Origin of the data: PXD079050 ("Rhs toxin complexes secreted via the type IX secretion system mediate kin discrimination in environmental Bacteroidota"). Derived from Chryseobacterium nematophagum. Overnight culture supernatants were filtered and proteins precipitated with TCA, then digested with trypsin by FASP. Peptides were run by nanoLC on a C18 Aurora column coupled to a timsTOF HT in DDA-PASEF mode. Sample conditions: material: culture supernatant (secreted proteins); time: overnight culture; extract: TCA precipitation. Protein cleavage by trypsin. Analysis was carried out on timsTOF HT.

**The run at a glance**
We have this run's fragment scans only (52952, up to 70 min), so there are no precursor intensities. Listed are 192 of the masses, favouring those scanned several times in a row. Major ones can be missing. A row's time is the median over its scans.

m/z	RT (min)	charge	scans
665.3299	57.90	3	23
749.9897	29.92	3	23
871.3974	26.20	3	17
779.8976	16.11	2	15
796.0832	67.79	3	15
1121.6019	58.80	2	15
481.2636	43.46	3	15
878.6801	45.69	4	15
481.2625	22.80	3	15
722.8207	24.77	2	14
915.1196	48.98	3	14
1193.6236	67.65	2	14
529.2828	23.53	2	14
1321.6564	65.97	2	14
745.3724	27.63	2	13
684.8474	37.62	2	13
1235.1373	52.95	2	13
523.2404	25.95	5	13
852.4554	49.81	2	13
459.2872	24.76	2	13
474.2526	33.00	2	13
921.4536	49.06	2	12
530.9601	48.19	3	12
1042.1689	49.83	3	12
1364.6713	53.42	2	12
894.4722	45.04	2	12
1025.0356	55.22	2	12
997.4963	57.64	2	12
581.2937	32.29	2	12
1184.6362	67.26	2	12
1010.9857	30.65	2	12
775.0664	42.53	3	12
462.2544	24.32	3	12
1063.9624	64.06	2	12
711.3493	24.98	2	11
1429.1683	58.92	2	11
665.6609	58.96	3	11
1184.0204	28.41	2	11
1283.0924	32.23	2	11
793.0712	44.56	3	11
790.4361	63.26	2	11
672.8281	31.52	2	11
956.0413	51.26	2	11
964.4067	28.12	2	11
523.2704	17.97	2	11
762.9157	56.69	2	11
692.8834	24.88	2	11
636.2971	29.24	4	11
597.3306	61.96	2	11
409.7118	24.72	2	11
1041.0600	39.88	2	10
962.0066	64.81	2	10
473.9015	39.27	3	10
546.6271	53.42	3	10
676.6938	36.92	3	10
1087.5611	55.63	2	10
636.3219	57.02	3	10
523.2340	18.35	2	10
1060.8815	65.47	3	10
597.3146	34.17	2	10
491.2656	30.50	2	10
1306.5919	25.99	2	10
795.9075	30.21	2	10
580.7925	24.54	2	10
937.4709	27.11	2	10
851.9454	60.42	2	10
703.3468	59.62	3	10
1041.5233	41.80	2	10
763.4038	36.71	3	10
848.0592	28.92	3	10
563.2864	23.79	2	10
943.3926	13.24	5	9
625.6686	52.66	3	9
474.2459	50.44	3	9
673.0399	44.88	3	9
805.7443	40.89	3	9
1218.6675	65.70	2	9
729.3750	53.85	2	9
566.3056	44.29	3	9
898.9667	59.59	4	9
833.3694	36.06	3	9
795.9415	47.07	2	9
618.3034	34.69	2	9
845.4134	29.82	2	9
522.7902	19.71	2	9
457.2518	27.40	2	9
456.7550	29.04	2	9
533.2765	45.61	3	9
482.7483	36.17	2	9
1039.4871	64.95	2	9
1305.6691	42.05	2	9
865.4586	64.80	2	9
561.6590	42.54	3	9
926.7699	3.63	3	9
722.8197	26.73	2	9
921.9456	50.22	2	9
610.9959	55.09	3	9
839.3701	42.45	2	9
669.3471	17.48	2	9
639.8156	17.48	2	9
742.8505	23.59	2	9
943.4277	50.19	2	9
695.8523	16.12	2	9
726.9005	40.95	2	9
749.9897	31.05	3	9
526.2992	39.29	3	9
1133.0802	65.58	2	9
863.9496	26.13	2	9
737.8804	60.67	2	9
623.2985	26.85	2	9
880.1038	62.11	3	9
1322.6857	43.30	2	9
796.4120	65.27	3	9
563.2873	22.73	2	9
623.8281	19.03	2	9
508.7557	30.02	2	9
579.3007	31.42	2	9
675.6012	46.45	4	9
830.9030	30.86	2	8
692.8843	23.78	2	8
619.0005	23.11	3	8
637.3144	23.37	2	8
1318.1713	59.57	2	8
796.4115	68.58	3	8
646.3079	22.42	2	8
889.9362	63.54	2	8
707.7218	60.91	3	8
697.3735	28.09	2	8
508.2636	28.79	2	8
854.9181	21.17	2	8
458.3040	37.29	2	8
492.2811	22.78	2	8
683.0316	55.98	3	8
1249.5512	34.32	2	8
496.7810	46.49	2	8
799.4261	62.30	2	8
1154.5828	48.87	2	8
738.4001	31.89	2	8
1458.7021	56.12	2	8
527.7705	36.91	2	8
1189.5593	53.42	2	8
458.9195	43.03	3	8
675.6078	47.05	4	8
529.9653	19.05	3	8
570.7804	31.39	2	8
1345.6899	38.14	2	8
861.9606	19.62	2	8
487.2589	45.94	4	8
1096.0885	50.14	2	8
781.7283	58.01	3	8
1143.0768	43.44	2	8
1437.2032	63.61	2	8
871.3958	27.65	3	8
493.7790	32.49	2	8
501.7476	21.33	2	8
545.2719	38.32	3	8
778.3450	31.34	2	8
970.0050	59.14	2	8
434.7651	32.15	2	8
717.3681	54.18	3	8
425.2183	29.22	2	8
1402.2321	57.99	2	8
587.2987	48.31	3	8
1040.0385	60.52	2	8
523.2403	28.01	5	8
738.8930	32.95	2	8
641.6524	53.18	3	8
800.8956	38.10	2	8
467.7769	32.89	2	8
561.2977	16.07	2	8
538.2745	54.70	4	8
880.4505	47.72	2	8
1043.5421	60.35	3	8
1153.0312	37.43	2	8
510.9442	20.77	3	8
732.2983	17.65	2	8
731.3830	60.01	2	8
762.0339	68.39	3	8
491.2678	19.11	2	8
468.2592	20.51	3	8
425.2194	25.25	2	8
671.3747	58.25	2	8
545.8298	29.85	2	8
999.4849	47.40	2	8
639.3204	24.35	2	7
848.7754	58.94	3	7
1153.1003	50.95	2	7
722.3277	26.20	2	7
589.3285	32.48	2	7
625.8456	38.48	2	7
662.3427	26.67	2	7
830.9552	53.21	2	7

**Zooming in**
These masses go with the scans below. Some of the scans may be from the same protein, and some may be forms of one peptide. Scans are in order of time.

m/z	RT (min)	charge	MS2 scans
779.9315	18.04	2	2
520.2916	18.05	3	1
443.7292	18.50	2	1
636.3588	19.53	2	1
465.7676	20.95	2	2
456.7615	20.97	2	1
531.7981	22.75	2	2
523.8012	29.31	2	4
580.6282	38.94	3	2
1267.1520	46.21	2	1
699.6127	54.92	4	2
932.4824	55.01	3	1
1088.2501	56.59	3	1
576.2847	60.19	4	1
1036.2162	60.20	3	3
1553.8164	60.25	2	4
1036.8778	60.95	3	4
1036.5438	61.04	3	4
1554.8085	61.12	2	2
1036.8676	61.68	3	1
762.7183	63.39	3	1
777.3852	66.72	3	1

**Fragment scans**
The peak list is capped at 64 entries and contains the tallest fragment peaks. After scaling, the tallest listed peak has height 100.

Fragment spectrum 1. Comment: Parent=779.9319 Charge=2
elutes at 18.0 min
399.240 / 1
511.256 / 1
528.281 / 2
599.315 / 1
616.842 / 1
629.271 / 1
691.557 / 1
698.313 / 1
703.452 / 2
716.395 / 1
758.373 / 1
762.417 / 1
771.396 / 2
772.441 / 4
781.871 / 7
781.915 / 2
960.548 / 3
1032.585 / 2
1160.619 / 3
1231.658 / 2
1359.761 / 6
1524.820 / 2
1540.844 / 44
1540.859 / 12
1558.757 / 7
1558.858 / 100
Sequences that fit: {"QAKAEAEQTKVTVR": "90%"}
Annotation: y6 703.452, y8 +EQ 960.548, y10 +EA 1160.619, y11 +A 1231.658, y12 +K 1359.761, b4 399.240, b5 +E 528.281, b6 +A 599.315, b5-NH3 511.256, prec 1558.858

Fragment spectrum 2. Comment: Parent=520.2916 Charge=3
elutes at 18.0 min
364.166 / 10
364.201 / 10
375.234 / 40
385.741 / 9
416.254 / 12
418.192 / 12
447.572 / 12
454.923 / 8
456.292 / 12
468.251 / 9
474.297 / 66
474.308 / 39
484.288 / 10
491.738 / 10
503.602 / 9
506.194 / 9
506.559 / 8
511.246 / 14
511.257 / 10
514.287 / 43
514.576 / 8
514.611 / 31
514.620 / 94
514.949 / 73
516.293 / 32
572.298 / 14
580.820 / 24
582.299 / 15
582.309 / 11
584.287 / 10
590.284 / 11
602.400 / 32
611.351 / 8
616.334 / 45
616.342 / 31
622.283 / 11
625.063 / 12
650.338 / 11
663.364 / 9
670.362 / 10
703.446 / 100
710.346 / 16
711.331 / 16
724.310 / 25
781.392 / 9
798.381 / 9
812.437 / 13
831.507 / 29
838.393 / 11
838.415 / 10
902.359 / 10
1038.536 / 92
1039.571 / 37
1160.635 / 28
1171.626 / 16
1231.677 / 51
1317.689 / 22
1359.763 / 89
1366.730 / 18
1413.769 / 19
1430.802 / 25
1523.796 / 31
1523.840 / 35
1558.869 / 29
The same neutral mass as scan 1, in a different charge state and at about the same time. Recurring here: that scan's y6, y10, y11 and y12.
Sequences that fit: {"QAKAEAEQTKVTVR": "99%"}
Annotation: y3 +TVR 375.234, y4 +V 474.308, y5 +K 602.400, y6 +T 703.446, y7 +Q 831.507, y7 2+ 416.254, y9 2+ +AE 516.293, y10 +E 1160.635, y10 2+ 580.820, y11 +A 1231.677, y11 2+ 616.334, y12 +K 1359.763, y13 +A 1430.802, y4-H2O 456.292, y10-NH3 2+ 572.298, y13-NH3 1413.769, b5-NH3 511.246, b6-NH3 582.299, b7-H2O 710.346, b7-NH3 711.331, b8-H2O 838.415, b13-H2O 1366.730, prec-H2O 3+ 514.287, prec-NH3 3+ 514.611, prec 1558.869

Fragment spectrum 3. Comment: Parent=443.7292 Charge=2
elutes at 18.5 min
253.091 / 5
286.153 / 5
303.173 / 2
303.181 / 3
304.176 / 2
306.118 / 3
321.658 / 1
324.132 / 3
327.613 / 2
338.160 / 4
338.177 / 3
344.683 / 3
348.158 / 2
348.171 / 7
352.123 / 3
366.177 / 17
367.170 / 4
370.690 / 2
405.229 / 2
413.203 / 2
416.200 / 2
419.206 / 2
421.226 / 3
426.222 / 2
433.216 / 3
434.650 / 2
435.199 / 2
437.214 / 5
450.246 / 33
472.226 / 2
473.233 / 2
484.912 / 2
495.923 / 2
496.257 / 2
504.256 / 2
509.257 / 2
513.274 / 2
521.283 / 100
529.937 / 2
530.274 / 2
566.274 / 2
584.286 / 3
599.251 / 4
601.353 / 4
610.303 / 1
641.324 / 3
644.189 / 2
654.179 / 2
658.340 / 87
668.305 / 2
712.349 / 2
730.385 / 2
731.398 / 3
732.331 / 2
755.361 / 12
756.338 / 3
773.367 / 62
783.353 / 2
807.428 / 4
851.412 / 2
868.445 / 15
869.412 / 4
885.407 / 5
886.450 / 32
Sequences that fit: {"LDHAFQR": "99%"}
Annotation: y2 +QR 303.181, y3 +F 450.246, y4 +A 521.283, y5 +H 658.340, y6 +D 773.367, b3 +LDH 366.177, b4 +A 437.214, b5 +F 584.286, b6 +Q 712.349, y2-NH3 286.153, y3-NH3 433.216, y4-NH3 504.256, y6-H2O 755.361, y6-NH3 756.338, b3-H2O 348.171, b4-H2O 419.206, b5-H2O 566.274, b6-NH3 2+ 348.158, a3 338.177, prec 886.450, internal DH 253.091, internal DHA 324.132

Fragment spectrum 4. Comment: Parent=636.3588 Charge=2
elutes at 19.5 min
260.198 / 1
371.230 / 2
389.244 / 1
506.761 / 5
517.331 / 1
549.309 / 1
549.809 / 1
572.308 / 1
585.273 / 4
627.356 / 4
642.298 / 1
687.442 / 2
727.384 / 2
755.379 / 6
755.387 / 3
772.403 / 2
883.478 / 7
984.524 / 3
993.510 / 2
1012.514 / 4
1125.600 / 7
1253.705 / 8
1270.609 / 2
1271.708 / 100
Sequences that fit: {"NARQDGLKELK": "99%"}
Annotation: y2 +LK 260.198, y3 +E 389.244, y4 +K 517.331, y6 +GL 687.442, b5 585.273, b6 +G 642.298, b7 +L 755.379, b8 +K 883.478, b9 +E 1012.514, b9 2+ 506.761, b10 +L 1125.600, y3-H2O 371.230, a7 727.384, a9 984.524, prec-H2O 2+ 627.356, prec 1271.708

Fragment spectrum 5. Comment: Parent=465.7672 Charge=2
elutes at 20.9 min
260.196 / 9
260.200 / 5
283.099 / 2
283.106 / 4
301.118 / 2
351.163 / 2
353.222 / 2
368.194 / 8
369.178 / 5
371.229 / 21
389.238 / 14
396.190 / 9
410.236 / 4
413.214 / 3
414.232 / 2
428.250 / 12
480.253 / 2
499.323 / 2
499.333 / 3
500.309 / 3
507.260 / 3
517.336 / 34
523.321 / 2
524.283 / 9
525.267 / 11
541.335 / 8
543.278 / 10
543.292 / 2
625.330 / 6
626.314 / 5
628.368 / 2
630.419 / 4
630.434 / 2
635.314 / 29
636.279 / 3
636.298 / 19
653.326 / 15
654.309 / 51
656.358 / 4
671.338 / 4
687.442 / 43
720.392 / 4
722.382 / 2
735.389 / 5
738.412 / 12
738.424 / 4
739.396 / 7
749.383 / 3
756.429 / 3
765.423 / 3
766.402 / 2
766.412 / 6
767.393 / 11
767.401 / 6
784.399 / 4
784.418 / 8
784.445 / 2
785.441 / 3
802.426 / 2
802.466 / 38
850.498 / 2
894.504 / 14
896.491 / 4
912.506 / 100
Against scan 4, the neutral mass is about 341.18 Da lighter. The peaks in common include that scan's y2, y3, y4 and y6. Moved by the same mass: scan 4's b6 to 301.118 (b3 here), b9 to 671.338 (b6 here), b10 to 784.418 (b7 here).
Sequences that fit: {"QDGLKELK": "99%"}
Annotation: y2 +LK 260.196, y3 +E 389.238, y4 +K 517.336, y5 +L 630.419, y6 +G 687.442, y7 +D 802.466, b3 +QDG 301.118, b6 +LKE 671.338, b7 +L 784.418, y3-H2O 371.229, y4-H2O 499.323, y4-NH3 500.309, y7-H2O 784.445, y7-NH3 785.441, b3-H2O 283.106, b4-H2O 396.190, b5-H2O 524.283, b5-NH3 525.267, b6-H2O 653.326, b6-NH3 654.309, b7-H2O 766.412, b7-NH3 767.393, a7 756.429, internal DGLK 414.232, internal GLKE 428.250

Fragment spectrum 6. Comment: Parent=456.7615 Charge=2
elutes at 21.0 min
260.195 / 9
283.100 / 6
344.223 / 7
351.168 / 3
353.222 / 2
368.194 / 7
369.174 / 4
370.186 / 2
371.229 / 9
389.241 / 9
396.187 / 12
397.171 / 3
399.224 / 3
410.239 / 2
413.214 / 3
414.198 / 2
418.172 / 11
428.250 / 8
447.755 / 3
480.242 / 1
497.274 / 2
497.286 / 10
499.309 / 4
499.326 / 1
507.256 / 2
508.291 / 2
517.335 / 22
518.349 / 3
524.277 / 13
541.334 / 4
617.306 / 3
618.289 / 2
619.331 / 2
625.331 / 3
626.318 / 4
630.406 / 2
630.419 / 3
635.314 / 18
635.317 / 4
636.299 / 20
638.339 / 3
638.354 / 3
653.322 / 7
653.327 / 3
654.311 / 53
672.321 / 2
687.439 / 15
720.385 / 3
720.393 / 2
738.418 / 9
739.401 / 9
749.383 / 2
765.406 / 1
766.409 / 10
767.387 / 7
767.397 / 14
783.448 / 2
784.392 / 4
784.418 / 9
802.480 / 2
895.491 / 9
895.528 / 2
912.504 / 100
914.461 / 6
Against scan 5, this peptide measures about 18.01 Da lighter. The peaks in common include that scan's y2, y3, y4, y5 and y6. Moved by the same mass: scan 5's b3 to 283.100, b6 to 653.327, b7 to 766.409.
Sequences that fit: {"QD[Dehydrated]GLKELK": "85%"}
Annotation: y2 +LK 260.195, y3 +E 389.241, y4 +K 517.335, y5 +L 630.419, y6 +G 687.439, y6 2+ 344.223, b3 +QD[Dehydrated]G 283.100, b4 +L 396.187, b5 +K 524.277, b6 +E 653.327, b7 +L 766.409, y3-H2O 371.229, y4-H2O 499.326, b5-NH3 507.256, b6-H2O 635.314, b6-NH3 636.299, b7-NH3 749.383, a4 368.194, a6 625.331, a7 738.418, prec-H2O 2+ 447.755, internal GLKE 428.250

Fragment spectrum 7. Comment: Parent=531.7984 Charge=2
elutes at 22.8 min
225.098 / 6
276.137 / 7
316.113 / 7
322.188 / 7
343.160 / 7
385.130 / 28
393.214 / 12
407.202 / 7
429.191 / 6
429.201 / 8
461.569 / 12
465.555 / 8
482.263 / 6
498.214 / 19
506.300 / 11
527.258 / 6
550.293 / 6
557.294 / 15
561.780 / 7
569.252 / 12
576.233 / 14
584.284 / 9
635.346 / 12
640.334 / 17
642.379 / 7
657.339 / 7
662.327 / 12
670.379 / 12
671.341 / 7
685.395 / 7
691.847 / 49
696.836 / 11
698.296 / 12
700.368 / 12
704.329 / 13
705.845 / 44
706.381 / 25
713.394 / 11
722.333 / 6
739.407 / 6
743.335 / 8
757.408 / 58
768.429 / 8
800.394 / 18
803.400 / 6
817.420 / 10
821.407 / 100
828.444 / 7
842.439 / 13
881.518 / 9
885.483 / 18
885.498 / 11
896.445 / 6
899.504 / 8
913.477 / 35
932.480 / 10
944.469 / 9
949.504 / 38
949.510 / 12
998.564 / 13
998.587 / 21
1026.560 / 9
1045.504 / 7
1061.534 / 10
Sequences that fit: {"IKDAEIM[Oxidation]KV": "99%"}
Annotation: y3 +M[Oxidation]KV 393.214, y4 +I 506.300, y5 +E 635.346, y6 +A 706.381, y7 +D 821.407, y8 +K 949.504, b5 557.294, b6 +I 670.379, b7 +M[Oxidation] 817.420, y7-CH4SO 757.408, y7-H2O 803.400, y8-NH3 932.480, b7-NH3 800.394, a6 642.379, internal DAE 316.113, internal DAEI 429.201

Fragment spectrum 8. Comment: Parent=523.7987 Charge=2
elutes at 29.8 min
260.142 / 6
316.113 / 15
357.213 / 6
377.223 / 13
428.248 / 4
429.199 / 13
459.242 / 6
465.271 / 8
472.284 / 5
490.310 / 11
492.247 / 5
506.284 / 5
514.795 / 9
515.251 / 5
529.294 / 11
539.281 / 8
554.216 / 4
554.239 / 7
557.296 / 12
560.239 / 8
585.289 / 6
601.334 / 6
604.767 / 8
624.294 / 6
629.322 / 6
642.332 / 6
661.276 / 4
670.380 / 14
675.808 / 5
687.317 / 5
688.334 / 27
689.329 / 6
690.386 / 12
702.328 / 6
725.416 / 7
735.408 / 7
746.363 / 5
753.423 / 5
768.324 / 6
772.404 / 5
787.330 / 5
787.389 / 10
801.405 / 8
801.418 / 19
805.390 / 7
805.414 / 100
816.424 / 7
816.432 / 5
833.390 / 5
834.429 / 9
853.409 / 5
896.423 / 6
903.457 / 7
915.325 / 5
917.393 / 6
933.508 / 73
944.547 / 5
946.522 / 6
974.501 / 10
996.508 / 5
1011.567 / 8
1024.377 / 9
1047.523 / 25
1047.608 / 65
Against scan 7, the neutral mass is about 16.00 Da lighter. Recurring here: scan 7's b5 and b6. Moved by the same mass: that scan's b7 to 801.418, y3 to 377.223, y4 to 490.310, y6 to 690.386, y7 to 805.414.
Sequences that fit: {"IKDAEIMKV": "99%"}
Annotation: y3 +MKV 377.223, y4 +I 490.310, y6 +AE 690.386, y7 +D 805.414, y8 +K 933.508, b3 +IKD 357.213, b4 +A 428.248, b5 +E 557.296, b6 +I 670.380, b7 +M 801.418, y5-H2O 601.334, b5-H2O 539.281, prec-H2O 2+ 514.795, internal MK 260.142, internal DAE 316.113, internal DAEI 429.199

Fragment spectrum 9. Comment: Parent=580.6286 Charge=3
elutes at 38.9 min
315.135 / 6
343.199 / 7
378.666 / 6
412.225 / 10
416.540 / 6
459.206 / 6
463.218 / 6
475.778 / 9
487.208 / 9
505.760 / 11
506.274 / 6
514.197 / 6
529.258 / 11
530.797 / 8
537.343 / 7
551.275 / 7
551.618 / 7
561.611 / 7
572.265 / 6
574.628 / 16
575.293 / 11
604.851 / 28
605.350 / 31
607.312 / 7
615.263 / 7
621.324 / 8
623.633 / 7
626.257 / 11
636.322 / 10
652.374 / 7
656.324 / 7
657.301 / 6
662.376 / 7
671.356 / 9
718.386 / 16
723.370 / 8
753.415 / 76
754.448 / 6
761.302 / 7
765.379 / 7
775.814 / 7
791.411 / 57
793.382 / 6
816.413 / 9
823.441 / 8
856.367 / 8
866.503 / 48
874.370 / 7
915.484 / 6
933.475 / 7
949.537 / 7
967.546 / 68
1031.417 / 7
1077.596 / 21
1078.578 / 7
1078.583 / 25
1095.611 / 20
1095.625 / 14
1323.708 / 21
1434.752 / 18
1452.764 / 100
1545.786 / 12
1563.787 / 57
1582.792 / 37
Sequences that fit: {"GTEEDIQTLTDKYVK": "99%"}
Annotation: y4 537.343, y5 +D 652.374, y6 +T 753.415, y7 +L 866.503, y8 +T 967.546, y9 +Q 1095.611, y10 2+ +I 604.851, y11 +D 1323.708, y11 2+ 662.376, y12 +E 1452.764, y13 2+ +E 791.411, b8 874.370, y8-H2O 949.537, y9-H2O 1077.596, y9-NH3 1078.578, y12-H2O 1434.752, y12-NH3 2+ 718.386, y13-H2O 1563.787, b8-H2O 856.367, prec-H2O 3+ 574.628, internal IQT 343.199, internal EEDI 487.208, y10 2+ isotope 605.350

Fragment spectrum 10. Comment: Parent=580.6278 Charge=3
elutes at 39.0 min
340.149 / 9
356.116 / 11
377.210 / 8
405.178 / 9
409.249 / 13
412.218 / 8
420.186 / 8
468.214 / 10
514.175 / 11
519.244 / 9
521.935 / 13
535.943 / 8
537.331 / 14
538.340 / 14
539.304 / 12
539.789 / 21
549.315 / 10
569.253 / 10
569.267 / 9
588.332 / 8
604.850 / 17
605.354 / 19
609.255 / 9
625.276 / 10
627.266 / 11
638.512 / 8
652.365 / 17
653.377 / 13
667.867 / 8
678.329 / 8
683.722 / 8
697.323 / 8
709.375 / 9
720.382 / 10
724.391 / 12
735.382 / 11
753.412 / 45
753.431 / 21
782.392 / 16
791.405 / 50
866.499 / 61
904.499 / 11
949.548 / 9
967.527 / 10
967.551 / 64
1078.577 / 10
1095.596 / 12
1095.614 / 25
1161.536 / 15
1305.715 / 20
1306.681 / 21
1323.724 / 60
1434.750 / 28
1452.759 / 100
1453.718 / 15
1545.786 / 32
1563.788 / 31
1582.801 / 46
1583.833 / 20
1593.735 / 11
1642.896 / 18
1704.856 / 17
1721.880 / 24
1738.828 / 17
The same precursor as scan 9 and at about the same time. Recurring here: scan 9's y6, y7, y8, y9, y10 2+, y11, y12 and y13 2+.
Sequences that fit: {"GTEEDIQTLTDKYVK": "99%"}
Annotation: y3 +YVK 409.249, y4 +K 537.331, y5 +D 652.365, y6 +T 753.412, y6 2+ 377.210, y7 +L 866.499, y8 +T 967.551, y9 +Q 1095.596, y10 2+ +I 604.850, y11 +D 1323.724, y12 +E 1452.759, y13 2+ +E 791.405, b14 1593.735, y8-H2O 949.548, y9-NH3 1078.577, y9-H2O 2+ 539.304, y9-NH3 2+ 539.789, y11-H2O 1305.715, y11-NH3 1306.681, y12-H2O 1434.750, y13-H2O 1563.788, y13-H2O 2+ 782.392, b5-H2O 514.175, b6-H2O 627.266, y10 2+ isotope 605.354

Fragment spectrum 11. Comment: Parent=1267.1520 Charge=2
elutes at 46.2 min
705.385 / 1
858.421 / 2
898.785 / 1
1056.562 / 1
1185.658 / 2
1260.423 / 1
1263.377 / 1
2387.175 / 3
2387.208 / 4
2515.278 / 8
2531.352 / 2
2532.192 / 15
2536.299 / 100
Sequences that fit: {"KLEGVSEDVVKGTEEDIQTLTDK": "60%"}
Annotation: y6 705.385, b8 858.421, b10 +VV 1056.562, b22 2387.175

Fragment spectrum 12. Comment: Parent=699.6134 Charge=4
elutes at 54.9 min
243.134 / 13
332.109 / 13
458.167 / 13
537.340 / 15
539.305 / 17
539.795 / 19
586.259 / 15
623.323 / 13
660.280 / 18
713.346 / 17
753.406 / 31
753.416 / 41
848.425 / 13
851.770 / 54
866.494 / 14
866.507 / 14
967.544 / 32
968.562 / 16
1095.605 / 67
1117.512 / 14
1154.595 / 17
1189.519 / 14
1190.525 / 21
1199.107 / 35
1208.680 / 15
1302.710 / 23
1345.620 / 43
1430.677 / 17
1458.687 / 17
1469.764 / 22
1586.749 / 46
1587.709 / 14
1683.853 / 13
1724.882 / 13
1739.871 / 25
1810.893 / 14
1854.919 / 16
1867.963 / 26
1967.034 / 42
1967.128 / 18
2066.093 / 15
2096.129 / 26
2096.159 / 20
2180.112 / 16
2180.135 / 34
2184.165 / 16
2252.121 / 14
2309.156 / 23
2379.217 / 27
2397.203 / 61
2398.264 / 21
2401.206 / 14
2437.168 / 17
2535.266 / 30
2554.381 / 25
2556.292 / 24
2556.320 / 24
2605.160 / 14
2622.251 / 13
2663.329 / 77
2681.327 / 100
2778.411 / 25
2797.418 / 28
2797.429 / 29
Relative to scan 9, this peptide measures about 1055.56 Da heavier. The peaks in common include scan 9's y4, y6, y7, y8 and y9.
Sequences that fit: {"LEGVSEDVVKGTEEDIQTLTDKYVK": "99%"}
Annotation: y4 537.340, y6 +TD 753.416, y7 +L 866.494, y8 +T 967.544, y9 +Q 1095.605, y10 +I 1208.680, y15 1739.871, y16 +K 1867.963, y16 3+ 623.323, y17 +V 1967.034, y18 +V 2066.093, y21 +SED 2397.203, y21 2+ 1199.107, y23 3+ +GV 851.770, b2 +LE 243.134, y9-H2O 2+ 539.305, y9-NH3 2+ 539.795, y23-H2O 2535.266, internal SED 332.109

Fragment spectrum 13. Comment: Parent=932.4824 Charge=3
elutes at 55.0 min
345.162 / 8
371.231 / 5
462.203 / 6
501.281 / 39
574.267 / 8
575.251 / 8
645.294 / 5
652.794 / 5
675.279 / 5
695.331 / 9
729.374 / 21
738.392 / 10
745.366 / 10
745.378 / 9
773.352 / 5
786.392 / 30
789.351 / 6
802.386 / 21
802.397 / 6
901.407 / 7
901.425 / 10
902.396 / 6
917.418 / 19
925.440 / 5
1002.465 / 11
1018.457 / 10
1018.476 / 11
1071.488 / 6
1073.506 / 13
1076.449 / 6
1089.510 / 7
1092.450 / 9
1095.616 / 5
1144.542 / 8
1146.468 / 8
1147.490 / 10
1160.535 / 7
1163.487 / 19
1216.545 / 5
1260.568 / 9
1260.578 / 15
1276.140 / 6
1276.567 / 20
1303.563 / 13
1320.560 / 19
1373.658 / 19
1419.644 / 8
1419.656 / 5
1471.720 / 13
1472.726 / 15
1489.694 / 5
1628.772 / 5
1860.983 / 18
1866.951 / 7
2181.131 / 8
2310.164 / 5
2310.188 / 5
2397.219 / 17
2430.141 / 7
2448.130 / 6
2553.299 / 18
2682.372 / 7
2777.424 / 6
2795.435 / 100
Sequences that fit: {"LEGVSEDVVKGTEEDIQTLTDKYVK": "90%"}
Annotation: y9 1095.616, y19 2181.131, y20 +E 2310.164, y21 +S 2397.219, y23 +GV 2553.299, y24 +E 2682.372, b14 1472.726, prec 2795.435
Probably mixed in: NMVTGAAQMDGAILVC[Carbamidomethyl]AATDGPM[Oxidation]PQTR, charge 3, m/z 931.44; its peaks: b3 345.162, y4 501.281, b6 574.267, y6 745.366, y7 802.397, y8 917.418, y10 1089.510, b12 1147.490, b13 1260.578, b14 1373.658, y13 1419.644

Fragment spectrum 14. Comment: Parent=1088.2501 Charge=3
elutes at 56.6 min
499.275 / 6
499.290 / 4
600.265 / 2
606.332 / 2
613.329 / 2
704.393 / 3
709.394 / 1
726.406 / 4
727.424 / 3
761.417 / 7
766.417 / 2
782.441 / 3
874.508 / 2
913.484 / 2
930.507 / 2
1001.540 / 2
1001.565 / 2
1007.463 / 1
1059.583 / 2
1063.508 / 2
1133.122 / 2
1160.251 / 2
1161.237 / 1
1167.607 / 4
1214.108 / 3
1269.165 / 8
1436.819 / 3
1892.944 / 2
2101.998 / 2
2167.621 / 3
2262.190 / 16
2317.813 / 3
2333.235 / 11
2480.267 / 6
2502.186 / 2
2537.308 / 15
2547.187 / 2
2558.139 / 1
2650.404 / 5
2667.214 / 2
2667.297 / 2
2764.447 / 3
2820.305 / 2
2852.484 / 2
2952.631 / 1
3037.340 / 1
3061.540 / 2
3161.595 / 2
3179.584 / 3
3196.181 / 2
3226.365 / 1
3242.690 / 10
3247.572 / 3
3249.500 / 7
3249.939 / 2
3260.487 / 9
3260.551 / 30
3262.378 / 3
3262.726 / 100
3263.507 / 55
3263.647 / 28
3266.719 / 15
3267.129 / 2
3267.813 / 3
Sequences that fit: {"AIINSNLGFAPSNNGENIILNVPPLTEERR": "90%"}
Annotation: y8 2+ 499.275, y12 1436.819, y20 2262.190, y21 +A 2333.235, y22 +F 2480.267, y23 +G 2537.308, y23 2+ 1269.165, y24 +L 2650.404, y25 +N 2764.447, b5 499.290, b6 +N 613.329, b7 +L 726.406, b9 +GF 930.507, b10 +A 1001.540, y28-NH3 3061.540, b7-NH3 709.394, b8-NH3 766.417, b9-NH3 913.484, b12-H2O 1167.607, prec 3262.726

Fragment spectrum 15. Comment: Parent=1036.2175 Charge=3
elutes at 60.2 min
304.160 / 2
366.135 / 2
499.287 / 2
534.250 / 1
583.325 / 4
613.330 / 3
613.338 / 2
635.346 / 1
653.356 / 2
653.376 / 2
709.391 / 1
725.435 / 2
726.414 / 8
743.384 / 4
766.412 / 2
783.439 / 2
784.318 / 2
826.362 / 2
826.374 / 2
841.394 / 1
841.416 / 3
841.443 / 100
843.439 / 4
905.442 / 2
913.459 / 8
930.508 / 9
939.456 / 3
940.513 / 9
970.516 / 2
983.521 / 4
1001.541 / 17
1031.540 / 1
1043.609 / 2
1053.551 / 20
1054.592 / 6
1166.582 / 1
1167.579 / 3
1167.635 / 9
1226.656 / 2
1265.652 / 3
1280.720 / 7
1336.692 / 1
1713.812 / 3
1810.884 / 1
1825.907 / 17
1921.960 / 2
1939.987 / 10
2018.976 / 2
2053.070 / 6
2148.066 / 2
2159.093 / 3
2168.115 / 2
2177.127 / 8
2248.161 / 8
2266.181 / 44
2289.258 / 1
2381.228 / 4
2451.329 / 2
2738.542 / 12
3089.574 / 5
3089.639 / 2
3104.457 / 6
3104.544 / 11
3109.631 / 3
Against scan 14, the neutral mass is about 156.10 Da lighter. Recurring here: that scan's b5, b6, b7, b9 and b10. Shifted by that mass: that scan's y12 to 1280.720 (y11 here), y21 to 2177.127 (y20 here), y23 to 2381.228 (y22 here).
Sequences that fit: {"AIINSNLGFAPSNNGENIILNVPPLTEER": "99%"}
Annotation: y2 +ER 304.160, y4 +TE 534.250, y7 +PPL 841.443, y8 +V 940.513, y10 +LN 1167.635, y11 +I 1280.720, y19 2+ 1053.551, y20 +A 2177.127, y22 +GF 2381.228, b5 499.287, b6 +N 613.330, b7 +L 726.414, b8 +G 783.439, b9 +F 930.508, b10 +A 1001.541, b17 1713.812, b19 +II 1939.987, b20 +L 2053.070, b22 +NV 2266.181, y20-H2O 2159.093, b7-NH3 709.391, b8-NH3 766.412, b10-H2O 983.521, b22-H2O 2248.161

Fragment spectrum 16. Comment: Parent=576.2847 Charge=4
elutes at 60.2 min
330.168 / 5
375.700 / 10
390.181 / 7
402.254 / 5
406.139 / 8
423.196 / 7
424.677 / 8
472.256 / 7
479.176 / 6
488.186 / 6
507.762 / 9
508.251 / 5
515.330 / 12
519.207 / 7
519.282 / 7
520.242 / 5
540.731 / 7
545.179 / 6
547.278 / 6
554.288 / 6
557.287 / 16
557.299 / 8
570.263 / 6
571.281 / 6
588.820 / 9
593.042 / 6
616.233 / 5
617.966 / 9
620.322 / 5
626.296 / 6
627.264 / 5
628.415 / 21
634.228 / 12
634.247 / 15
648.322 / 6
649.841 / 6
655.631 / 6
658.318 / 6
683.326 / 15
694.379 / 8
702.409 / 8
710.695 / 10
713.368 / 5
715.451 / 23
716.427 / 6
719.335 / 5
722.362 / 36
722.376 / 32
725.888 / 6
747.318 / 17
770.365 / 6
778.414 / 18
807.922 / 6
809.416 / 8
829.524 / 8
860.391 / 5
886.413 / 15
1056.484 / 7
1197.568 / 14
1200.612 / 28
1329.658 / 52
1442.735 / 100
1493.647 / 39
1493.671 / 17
Sequences that fit: {"M[Oxidation]EELDLILESVKHDMDAAVK": "90%"}
Annotation: y8 886.413, y9 2+ +K 507.762, y10 2+ +V 557.287, y11 +S 1200.612, y12 +E 1329.658, y13 +L 1442.735, y14 2+ +I 778.414, y14 3+ 519.282, b4 519.207, b5 +D 634.247, b6 +L 747.318, b7 +I 860.391, b19 3+ 719.335, y13-NH3 2+ 713.368, b5-H2O 616.233, b6-CH4SO 683.326, internal LES 330.168

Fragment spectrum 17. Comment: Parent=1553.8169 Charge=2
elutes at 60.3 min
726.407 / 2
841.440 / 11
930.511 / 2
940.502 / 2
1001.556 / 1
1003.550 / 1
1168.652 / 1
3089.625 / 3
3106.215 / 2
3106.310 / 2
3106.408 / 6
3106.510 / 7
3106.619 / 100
The same neutral mass as scan 15, at another charge and at about the same time. Recurring here: scan 15's b7, b9, b10, y7 and y8.
Sequences that fit: {"AIINSNLGFAPSNNGENIILNVPPLTEER": "60%"}
Annotation: y7 841.440, y8 +V 940.502, b7 726.407, b9 +GF 930.511, b10 +A 1001.556, prec 3106.619

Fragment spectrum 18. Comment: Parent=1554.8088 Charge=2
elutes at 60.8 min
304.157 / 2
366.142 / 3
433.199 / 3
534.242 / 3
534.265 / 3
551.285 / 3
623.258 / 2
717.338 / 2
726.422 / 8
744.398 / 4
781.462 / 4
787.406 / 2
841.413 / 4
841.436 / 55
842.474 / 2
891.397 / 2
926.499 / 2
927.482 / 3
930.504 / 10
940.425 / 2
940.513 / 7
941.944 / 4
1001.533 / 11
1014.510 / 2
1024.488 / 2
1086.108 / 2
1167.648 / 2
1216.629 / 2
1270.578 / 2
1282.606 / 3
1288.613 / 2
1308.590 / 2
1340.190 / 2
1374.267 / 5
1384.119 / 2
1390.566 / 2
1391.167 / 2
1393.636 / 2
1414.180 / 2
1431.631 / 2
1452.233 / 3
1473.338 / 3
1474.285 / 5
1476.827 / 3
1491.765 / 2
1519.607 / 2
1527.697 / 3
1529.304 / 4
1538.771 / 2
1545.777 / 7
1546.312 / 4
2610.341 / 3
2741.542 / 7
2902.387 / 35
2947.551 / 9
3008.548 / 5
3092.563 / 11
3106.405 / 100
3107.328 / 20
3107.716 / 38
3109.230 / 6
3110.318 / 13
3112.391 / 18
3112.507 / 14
Sequences that fit: {"AIINSNLGFAPSNN[Deamidated]GENIILNVPPLTEER as its M+1 isotope": "40%", "AIINSNLGFAPSNN[Deamidated]GEN[Deamidated]IILNVPPLTEER": "10%", "AIINSNLGFAPSN[Deamidated]N[Deamidated]GENIILNVPPLTEER": "10%", "AIINSNLGFAPSN[Deamidated]NGENIILNVPPLTEER as its M+1 isotope": "10%"}
Annotation, taking the likeliest candidate: y2 +ER 304.157, y3 +E 433.199, y4 +T 534.242, y6 +PL 744.398, y7 +P 841.436, y8 +V 940.513, y10 +LN 1167.648, b7 726.422, b9 +GF 930.504, b10 +A 1001.533, y25-NH3 2+ 1340.190, prec-NH3 2+ 1545.777

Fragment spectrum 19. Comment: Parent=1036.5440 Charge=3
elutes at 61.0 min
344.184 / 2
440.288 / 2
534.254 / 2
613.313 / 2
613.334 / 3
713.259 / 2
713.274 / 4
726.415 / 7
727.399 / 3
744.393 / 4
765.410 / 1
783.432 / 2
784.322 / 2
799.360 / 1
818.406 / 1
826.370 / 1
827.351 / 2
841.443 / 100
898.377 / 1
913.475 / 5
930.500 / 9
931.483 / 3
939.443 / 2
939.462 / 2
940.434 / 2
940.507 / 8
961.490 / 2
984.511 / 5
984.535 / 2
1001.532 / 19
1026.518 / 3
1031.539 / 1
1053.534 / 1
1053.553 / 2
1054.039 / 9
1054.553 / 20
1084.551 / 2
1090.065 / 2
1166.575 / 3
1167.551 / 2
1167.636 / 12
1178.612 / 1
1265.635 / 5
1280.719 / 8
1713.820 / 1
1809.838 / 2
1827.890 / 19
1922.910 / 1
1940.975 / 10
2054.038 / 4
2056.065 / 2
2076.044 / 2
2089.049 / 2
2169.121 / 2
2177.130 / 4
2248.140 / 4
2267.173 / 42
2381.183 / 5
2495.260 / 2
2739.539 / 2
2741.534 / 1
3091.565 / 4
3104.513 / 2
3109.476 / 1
Relative to scan 15, the neutral mass is about 0.98 Da heavier. Shared peaks include that scan's b8, b9, b10, y4, y7, y8, y10 and y11. Shifted by that mass, divided by the ion's charge: scan 15's b19 to 1940.975, b20 to 2054.038, b22 to 2267.173, y19 2+ to 1054.039.
Sequences that fit: {"AIINSNLGFAPSNN[Deamidated]GENIILNVPPLTEER": "65%", "AIINSNLGFAPSN[Deamidated]NGENIILNVPPLTEER": "10%", "AIINSNLGFAPSNNGEN[Deamidated]IILNVPPLTEER": "10%"}
The fragments leave the site open.
Annotation, taking the likeliest candidate: y4 534.254, y6 +PL 744.393, y7 +P 841.443, y8 +V 940.507, y9 +N 1054.553, y10 +L 1167.636, y11 +I 1280.719, y19 2+ 1054.039, y23 2495.260, b6 613.334, b7 +L 726.415, b8 +G 783.432, b9 +F 930.500, b10 +A 1001.532, b18 1827.890, b19 +I 1940.975, b20 +L 2054.038, b22 +NV 2267.173, y19-H2O 2089.049, b9-NH3 913.475, b10-NH3 984.511, internal LTE 344.184, internal ILNV 440.288

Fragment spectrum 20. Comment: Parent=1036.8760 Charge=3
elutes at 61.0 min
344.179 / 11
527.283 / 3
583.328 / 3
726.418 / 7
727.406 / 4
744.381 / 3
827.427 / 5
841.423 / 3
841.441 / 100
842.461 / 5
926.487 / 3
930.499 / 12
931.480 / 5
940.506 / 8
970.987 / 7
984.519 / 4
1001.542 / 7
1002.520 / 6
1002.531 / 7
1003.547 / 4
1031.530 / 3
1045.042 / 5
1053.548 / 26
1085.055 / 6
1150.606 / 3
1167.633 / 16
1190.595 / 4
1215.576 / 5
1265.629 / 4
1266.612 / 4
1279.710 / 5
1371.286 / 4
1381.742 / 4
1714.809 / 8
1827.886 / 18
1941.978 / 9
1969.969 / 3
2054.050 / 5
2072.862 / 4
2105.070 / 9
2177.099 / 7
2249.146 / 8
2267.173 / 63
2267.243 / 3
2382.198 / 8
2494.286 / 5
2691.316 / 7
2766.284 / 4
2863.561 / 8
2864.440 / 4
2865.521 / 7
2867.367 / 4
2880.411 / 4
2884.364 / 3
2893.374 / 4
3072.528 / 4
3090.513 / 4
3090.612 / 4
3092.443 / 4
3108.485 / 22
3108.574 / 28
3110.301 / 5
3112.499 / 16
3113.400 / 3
Sequences that fit: {"AIINSNLGFAPSN[Deamidated]NGENIILNVPPLTEER as its M+1 isotope": "90%"}
Annotation: y6 744.381, y7 +P 841.441, y8 +V 940.506, y10 +LN 1167.633, y22 2382.198, b7 726.418, b9 +GF 930.499, b10 +A 1001.542, b17 1714.809, b18 +I 1827.886, b20 +IL 2054.050, b22 +NV 2267.173, y10-NH3 1150.606, y19-H2O 2+ 1045.042, b10-NH3 984.519, b22-H2O 2249.146, internal LTE 344.179

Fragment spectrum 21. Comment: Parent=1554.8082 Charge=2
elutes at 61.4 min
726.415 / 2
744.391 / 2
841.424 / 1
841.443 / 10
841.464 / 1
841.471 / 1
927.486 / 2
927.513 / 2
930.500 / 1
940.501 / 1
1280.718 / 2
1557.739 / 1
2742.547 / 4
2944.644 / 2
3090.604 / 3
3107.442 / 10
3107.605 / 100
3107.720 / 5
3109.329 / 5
Sequences that fit: {"AIINSNLGFAPSN[Deamidated]N[Deamidated]GENIILNVPPLTEER": "20%", "AIINSNLGFAPSN[Deamidated]NGENIILNVPPLTEER as its M+1 isotope": "20%", "AIINSNLGFAPSNN[Deamidated]GEN[Deamidated]IILNVPPLTEER": "15%"}
Annotation, taking the likeliest candidate: y6 744.391, y7 +P 841.443, y8 +V 940.501, y11 +ILN 1280.718, b7 726.415, b9 +GF 930.500

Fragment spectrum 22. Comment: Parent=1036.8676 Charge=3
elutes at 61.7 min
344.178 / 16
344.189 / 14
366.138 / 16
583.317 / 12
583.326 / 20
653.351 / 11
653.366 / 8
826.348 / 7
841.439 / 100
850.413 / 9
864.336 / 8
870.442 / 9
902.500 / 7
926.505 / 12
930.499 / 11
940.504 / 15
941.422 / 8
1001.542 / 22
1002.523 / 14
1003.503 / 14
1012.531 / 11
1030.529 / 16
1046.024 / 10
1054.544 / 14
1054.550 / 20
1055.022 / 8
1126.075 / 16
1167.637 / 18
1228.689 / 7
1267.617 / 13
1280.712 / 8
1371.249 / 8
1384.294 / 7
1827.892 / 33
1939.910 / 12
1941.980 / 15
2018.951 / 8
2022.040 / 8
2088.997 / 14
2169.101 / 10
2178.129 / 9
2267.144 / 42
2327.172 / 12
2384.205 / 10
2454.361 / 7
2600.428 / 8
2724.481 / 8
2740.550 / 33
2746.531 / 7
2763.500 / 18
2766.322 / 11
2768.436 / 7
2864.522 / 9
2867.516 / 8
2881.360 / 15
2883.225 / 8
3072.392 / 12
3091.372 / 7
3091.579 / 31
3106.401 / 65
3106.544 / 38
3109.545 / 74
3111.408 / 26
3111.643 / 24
Sequences that fit: {"AIINSNLGFAPSNN[Deamidated]GEN[Deamidated]IILNVPPLTEER": "40%", "AIINSNLGFAPSN[Deamidated]N[Deamidated]GENIILNVPPLTEER": "35%", "AIINSNLGFAPSN[Deamidated]NGEN[Deamidated]IILNVPPLTEER": "5%"}
The fragments leave the site open.
Annotation, taking the likeliest candidate: y7 841.439, y8 +V 940.504, y9 +N 1054.550, y10 +L 1167.637, y11 +I 1280.712, y19 2+ 1054.544, b9 930.499, b10 +A 1001.542, b19 1941.980, b21 +LN 2169.101, y19-NH3 2+ 1046.024

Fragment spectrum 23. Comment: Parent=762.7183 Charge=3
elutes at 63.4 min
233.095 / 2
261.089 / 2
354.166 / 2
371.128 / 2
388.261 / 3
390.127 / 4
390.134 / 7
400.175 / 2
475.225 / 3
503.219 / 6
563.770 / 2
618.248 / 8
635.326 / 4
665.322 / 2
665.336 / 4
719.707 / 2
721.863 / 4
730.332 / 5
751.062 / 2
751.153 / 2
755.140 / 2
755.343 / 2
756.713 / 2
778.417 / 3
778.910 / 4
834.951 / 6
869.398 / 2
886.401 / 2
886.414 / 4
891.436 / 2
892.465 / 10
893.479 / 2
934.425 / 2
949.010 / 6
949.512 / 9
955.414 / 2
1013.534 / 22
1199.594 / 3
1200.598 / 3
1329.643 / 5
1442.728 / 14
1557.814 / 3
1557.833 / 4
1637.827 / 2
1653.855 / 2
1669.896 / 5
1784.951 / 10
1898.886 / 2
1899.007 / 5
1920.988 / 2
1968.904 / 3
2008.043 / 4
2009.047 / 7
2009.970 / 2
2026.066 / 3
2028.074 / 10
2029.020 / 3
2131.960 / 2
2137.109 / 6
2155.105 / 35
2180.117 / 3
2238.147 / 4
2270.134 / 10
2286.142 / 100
Relative to scan 16, this peptide measures about 15.98 Da lighter. The peaks in common include scan 16's y8, y11, y12, y13 and y14 2+. Moved by the same mass: scan 16's b4 to 503.219.
Sequences that fit: {"MEELDLILESVKHDMDAAVK": "99%"}
Annotation: y4 388.261, y8 886.414, y11 +SVK 1200.598, y12 +E 1329.643, y12 2+ 665.322, y13 +L 1442.728, y13 2+ 721.863, y14 2+ +I 778.417, y15 2+ +L 834.951, y16 2+ +D 892.465, y17 2+ +L 949.010, y18 +E 2026.066, y18 2+ 1013.534, y19 +E 2155.105, b2 +ME 261.089, b3 +E 390.134, b4 +L 503.219, b5 +D 618.248, b16 1898.886, y8-NH3 869.398, y18-H2O 2008.043, y18-NH3 2009.047, y19-H2O 2137.109, a2 233.095, a4 475.225, prec-H2O 3+ 756.713, prec 2286.142, y17 2+ isotope 949.512

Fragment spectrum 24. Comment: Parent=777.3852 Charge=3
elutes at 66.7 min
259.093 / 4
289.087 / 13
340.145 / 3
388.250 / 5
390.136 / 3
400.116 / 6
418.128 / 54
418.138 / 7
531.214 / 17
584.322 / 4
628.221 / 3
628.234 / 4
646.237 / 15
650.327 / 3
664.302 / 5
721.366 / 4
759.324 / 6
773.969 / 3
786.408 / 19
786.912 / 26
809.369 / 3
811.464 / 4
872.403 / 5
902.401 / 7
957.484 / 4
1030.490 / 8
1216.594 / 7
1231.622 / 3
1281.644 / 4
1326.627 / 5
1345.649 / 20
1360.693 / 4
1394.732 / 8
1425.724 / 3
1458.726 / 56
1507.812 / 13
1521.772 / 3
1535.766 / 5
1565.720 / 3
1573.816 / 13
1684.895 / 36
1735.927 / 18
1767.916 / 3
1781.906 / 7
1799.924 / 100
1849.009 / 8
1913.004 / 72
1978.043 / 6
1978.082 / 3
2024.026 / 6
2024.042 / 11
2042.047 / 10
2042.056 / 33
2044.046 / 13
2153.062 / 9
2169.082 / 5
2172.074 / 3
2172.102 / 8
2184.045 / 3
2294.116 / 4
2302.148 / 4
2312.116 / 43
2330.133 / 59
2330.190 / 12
Sequences that fit: {"[Formyl]-MEELDLILESVKHDM[Oxidation]DAAVK": "85%"}
Annotation: y4 388.250, y6 +M[Oxidation]D 650.327, y8 +HD 902.401, y9 +K 1030.490, y11 +SV 1216.594, y12 +E 1345.649, y13 +L 1458.726, y14 2+ +I 786.408, y15 +L 1684.895, y16 +D 1799.924, y17 +L 1913.004, y18 +E 2042.047, b2 +[Formyl]-ME 289.087, b3 +E 418.128, b4 +L 531.214, b5 +D 646.237, b6 +L 759.324, b7 +I 872.403, b19 2184.045, y12-CH4SO 1281.644, y13-CH4SO 1394.732, y13-NH3 2+ 721.366, y14-CH4SO 1507.812, y16-CH4SO 1735.927, y16-H2O 1781.906, y17-CH4SO 1849.009, y18-CH4SO 1978.043, y18-H2O 2024.042, y19-H2O 2153.062, b3-H2O 400.116, b5-H2O 628.234, a3 390.136, prec 2330.133, internal EE 259.093, y14 2+ isotope 786.912

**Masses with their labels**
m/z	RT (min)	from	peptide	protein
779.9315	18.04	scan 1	QAKAEAEQTKVTVR	frr
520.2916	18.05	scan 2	QAKAEAEQTKVTVR	frr
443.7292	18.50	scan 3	LDHAFQR	frr
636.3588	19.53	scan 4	NARQDGLKELK	frr
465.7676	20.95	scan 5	QDGLKELK	frr
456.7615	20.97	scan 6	QD[Dehydrated]GLKELK	frr
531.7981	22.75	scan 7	IKDAEIM[Oxidation]KV	frr
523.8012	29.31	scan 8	IKDAEIMKV	frr
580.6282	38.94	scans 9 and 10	GTEEDIQTLTDKYVK	frr
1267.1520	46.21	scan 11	KLEGVSEDVVKGTEEDIQTLTDK (uncertain)	frr, if the peptide is right
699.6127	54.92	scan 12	LEGVSEDVVKGTEEDIQTLTDKYVK	frr
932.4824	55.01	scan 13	LEGVSEDVVKGTEEDIQTLTDKYVK	frr
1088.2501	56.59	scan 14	AIINSNLGFAPSNNGENIILNVPPLTEERR	frr
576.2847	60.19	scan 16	M[Oxidation]EELDLILESVKHDMDAAVK	frr
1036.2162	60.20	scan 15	AIINSNLGFAPSNNGENIILNVPPLTEER	frr
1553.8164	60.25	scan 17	AIINSNLGFAPSNNGENIILNVPPLTEER (uncertain)	frr, if the peptide is right
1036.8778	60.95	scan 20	AIINSNLGFAPSN[Deamidated]NGENIILNVPPLTEER as its M+1 isotope	frr
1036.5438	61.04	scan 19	AIINSNLGFAPSNN[Deamidated]GENIILNVPPLTEER (site uncertain)	frr
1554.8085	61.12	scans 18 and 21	AIINSNLGFAPSNN[Deamidated]GENIILNVPPLTEER as its M+1 isotope (only a guess)	frr, if the peptide is right
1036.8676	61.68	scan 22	AIINSNLGFAPSNN[Deamidated]GEN[Deamidated]IILNVPPLTEER (only a guess)	frr, if the peptide is right
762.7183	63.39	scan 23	MEELDLILESVKHDMDAAVK	frr
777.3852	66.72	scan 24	[Formyl]-MEELDLILESVKHDM[Oxidation]DAAVK	frr

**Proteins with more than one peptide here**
- Scans 1, 2, 3, 4, 5, 6, 7, 8, 9, 10, 12, 13, 14, 15, 16, 19, 20, 23 and 24: 10 peptides of Ribosome-recycling factor (frr, A0A3M7TGY0). These scans cover residues 1-20, 22-28, 83-112, 118-142, 144-168 and 176-184 of its 184 residues. Scans 11, 17, 18, 21 and 22 may belong here too.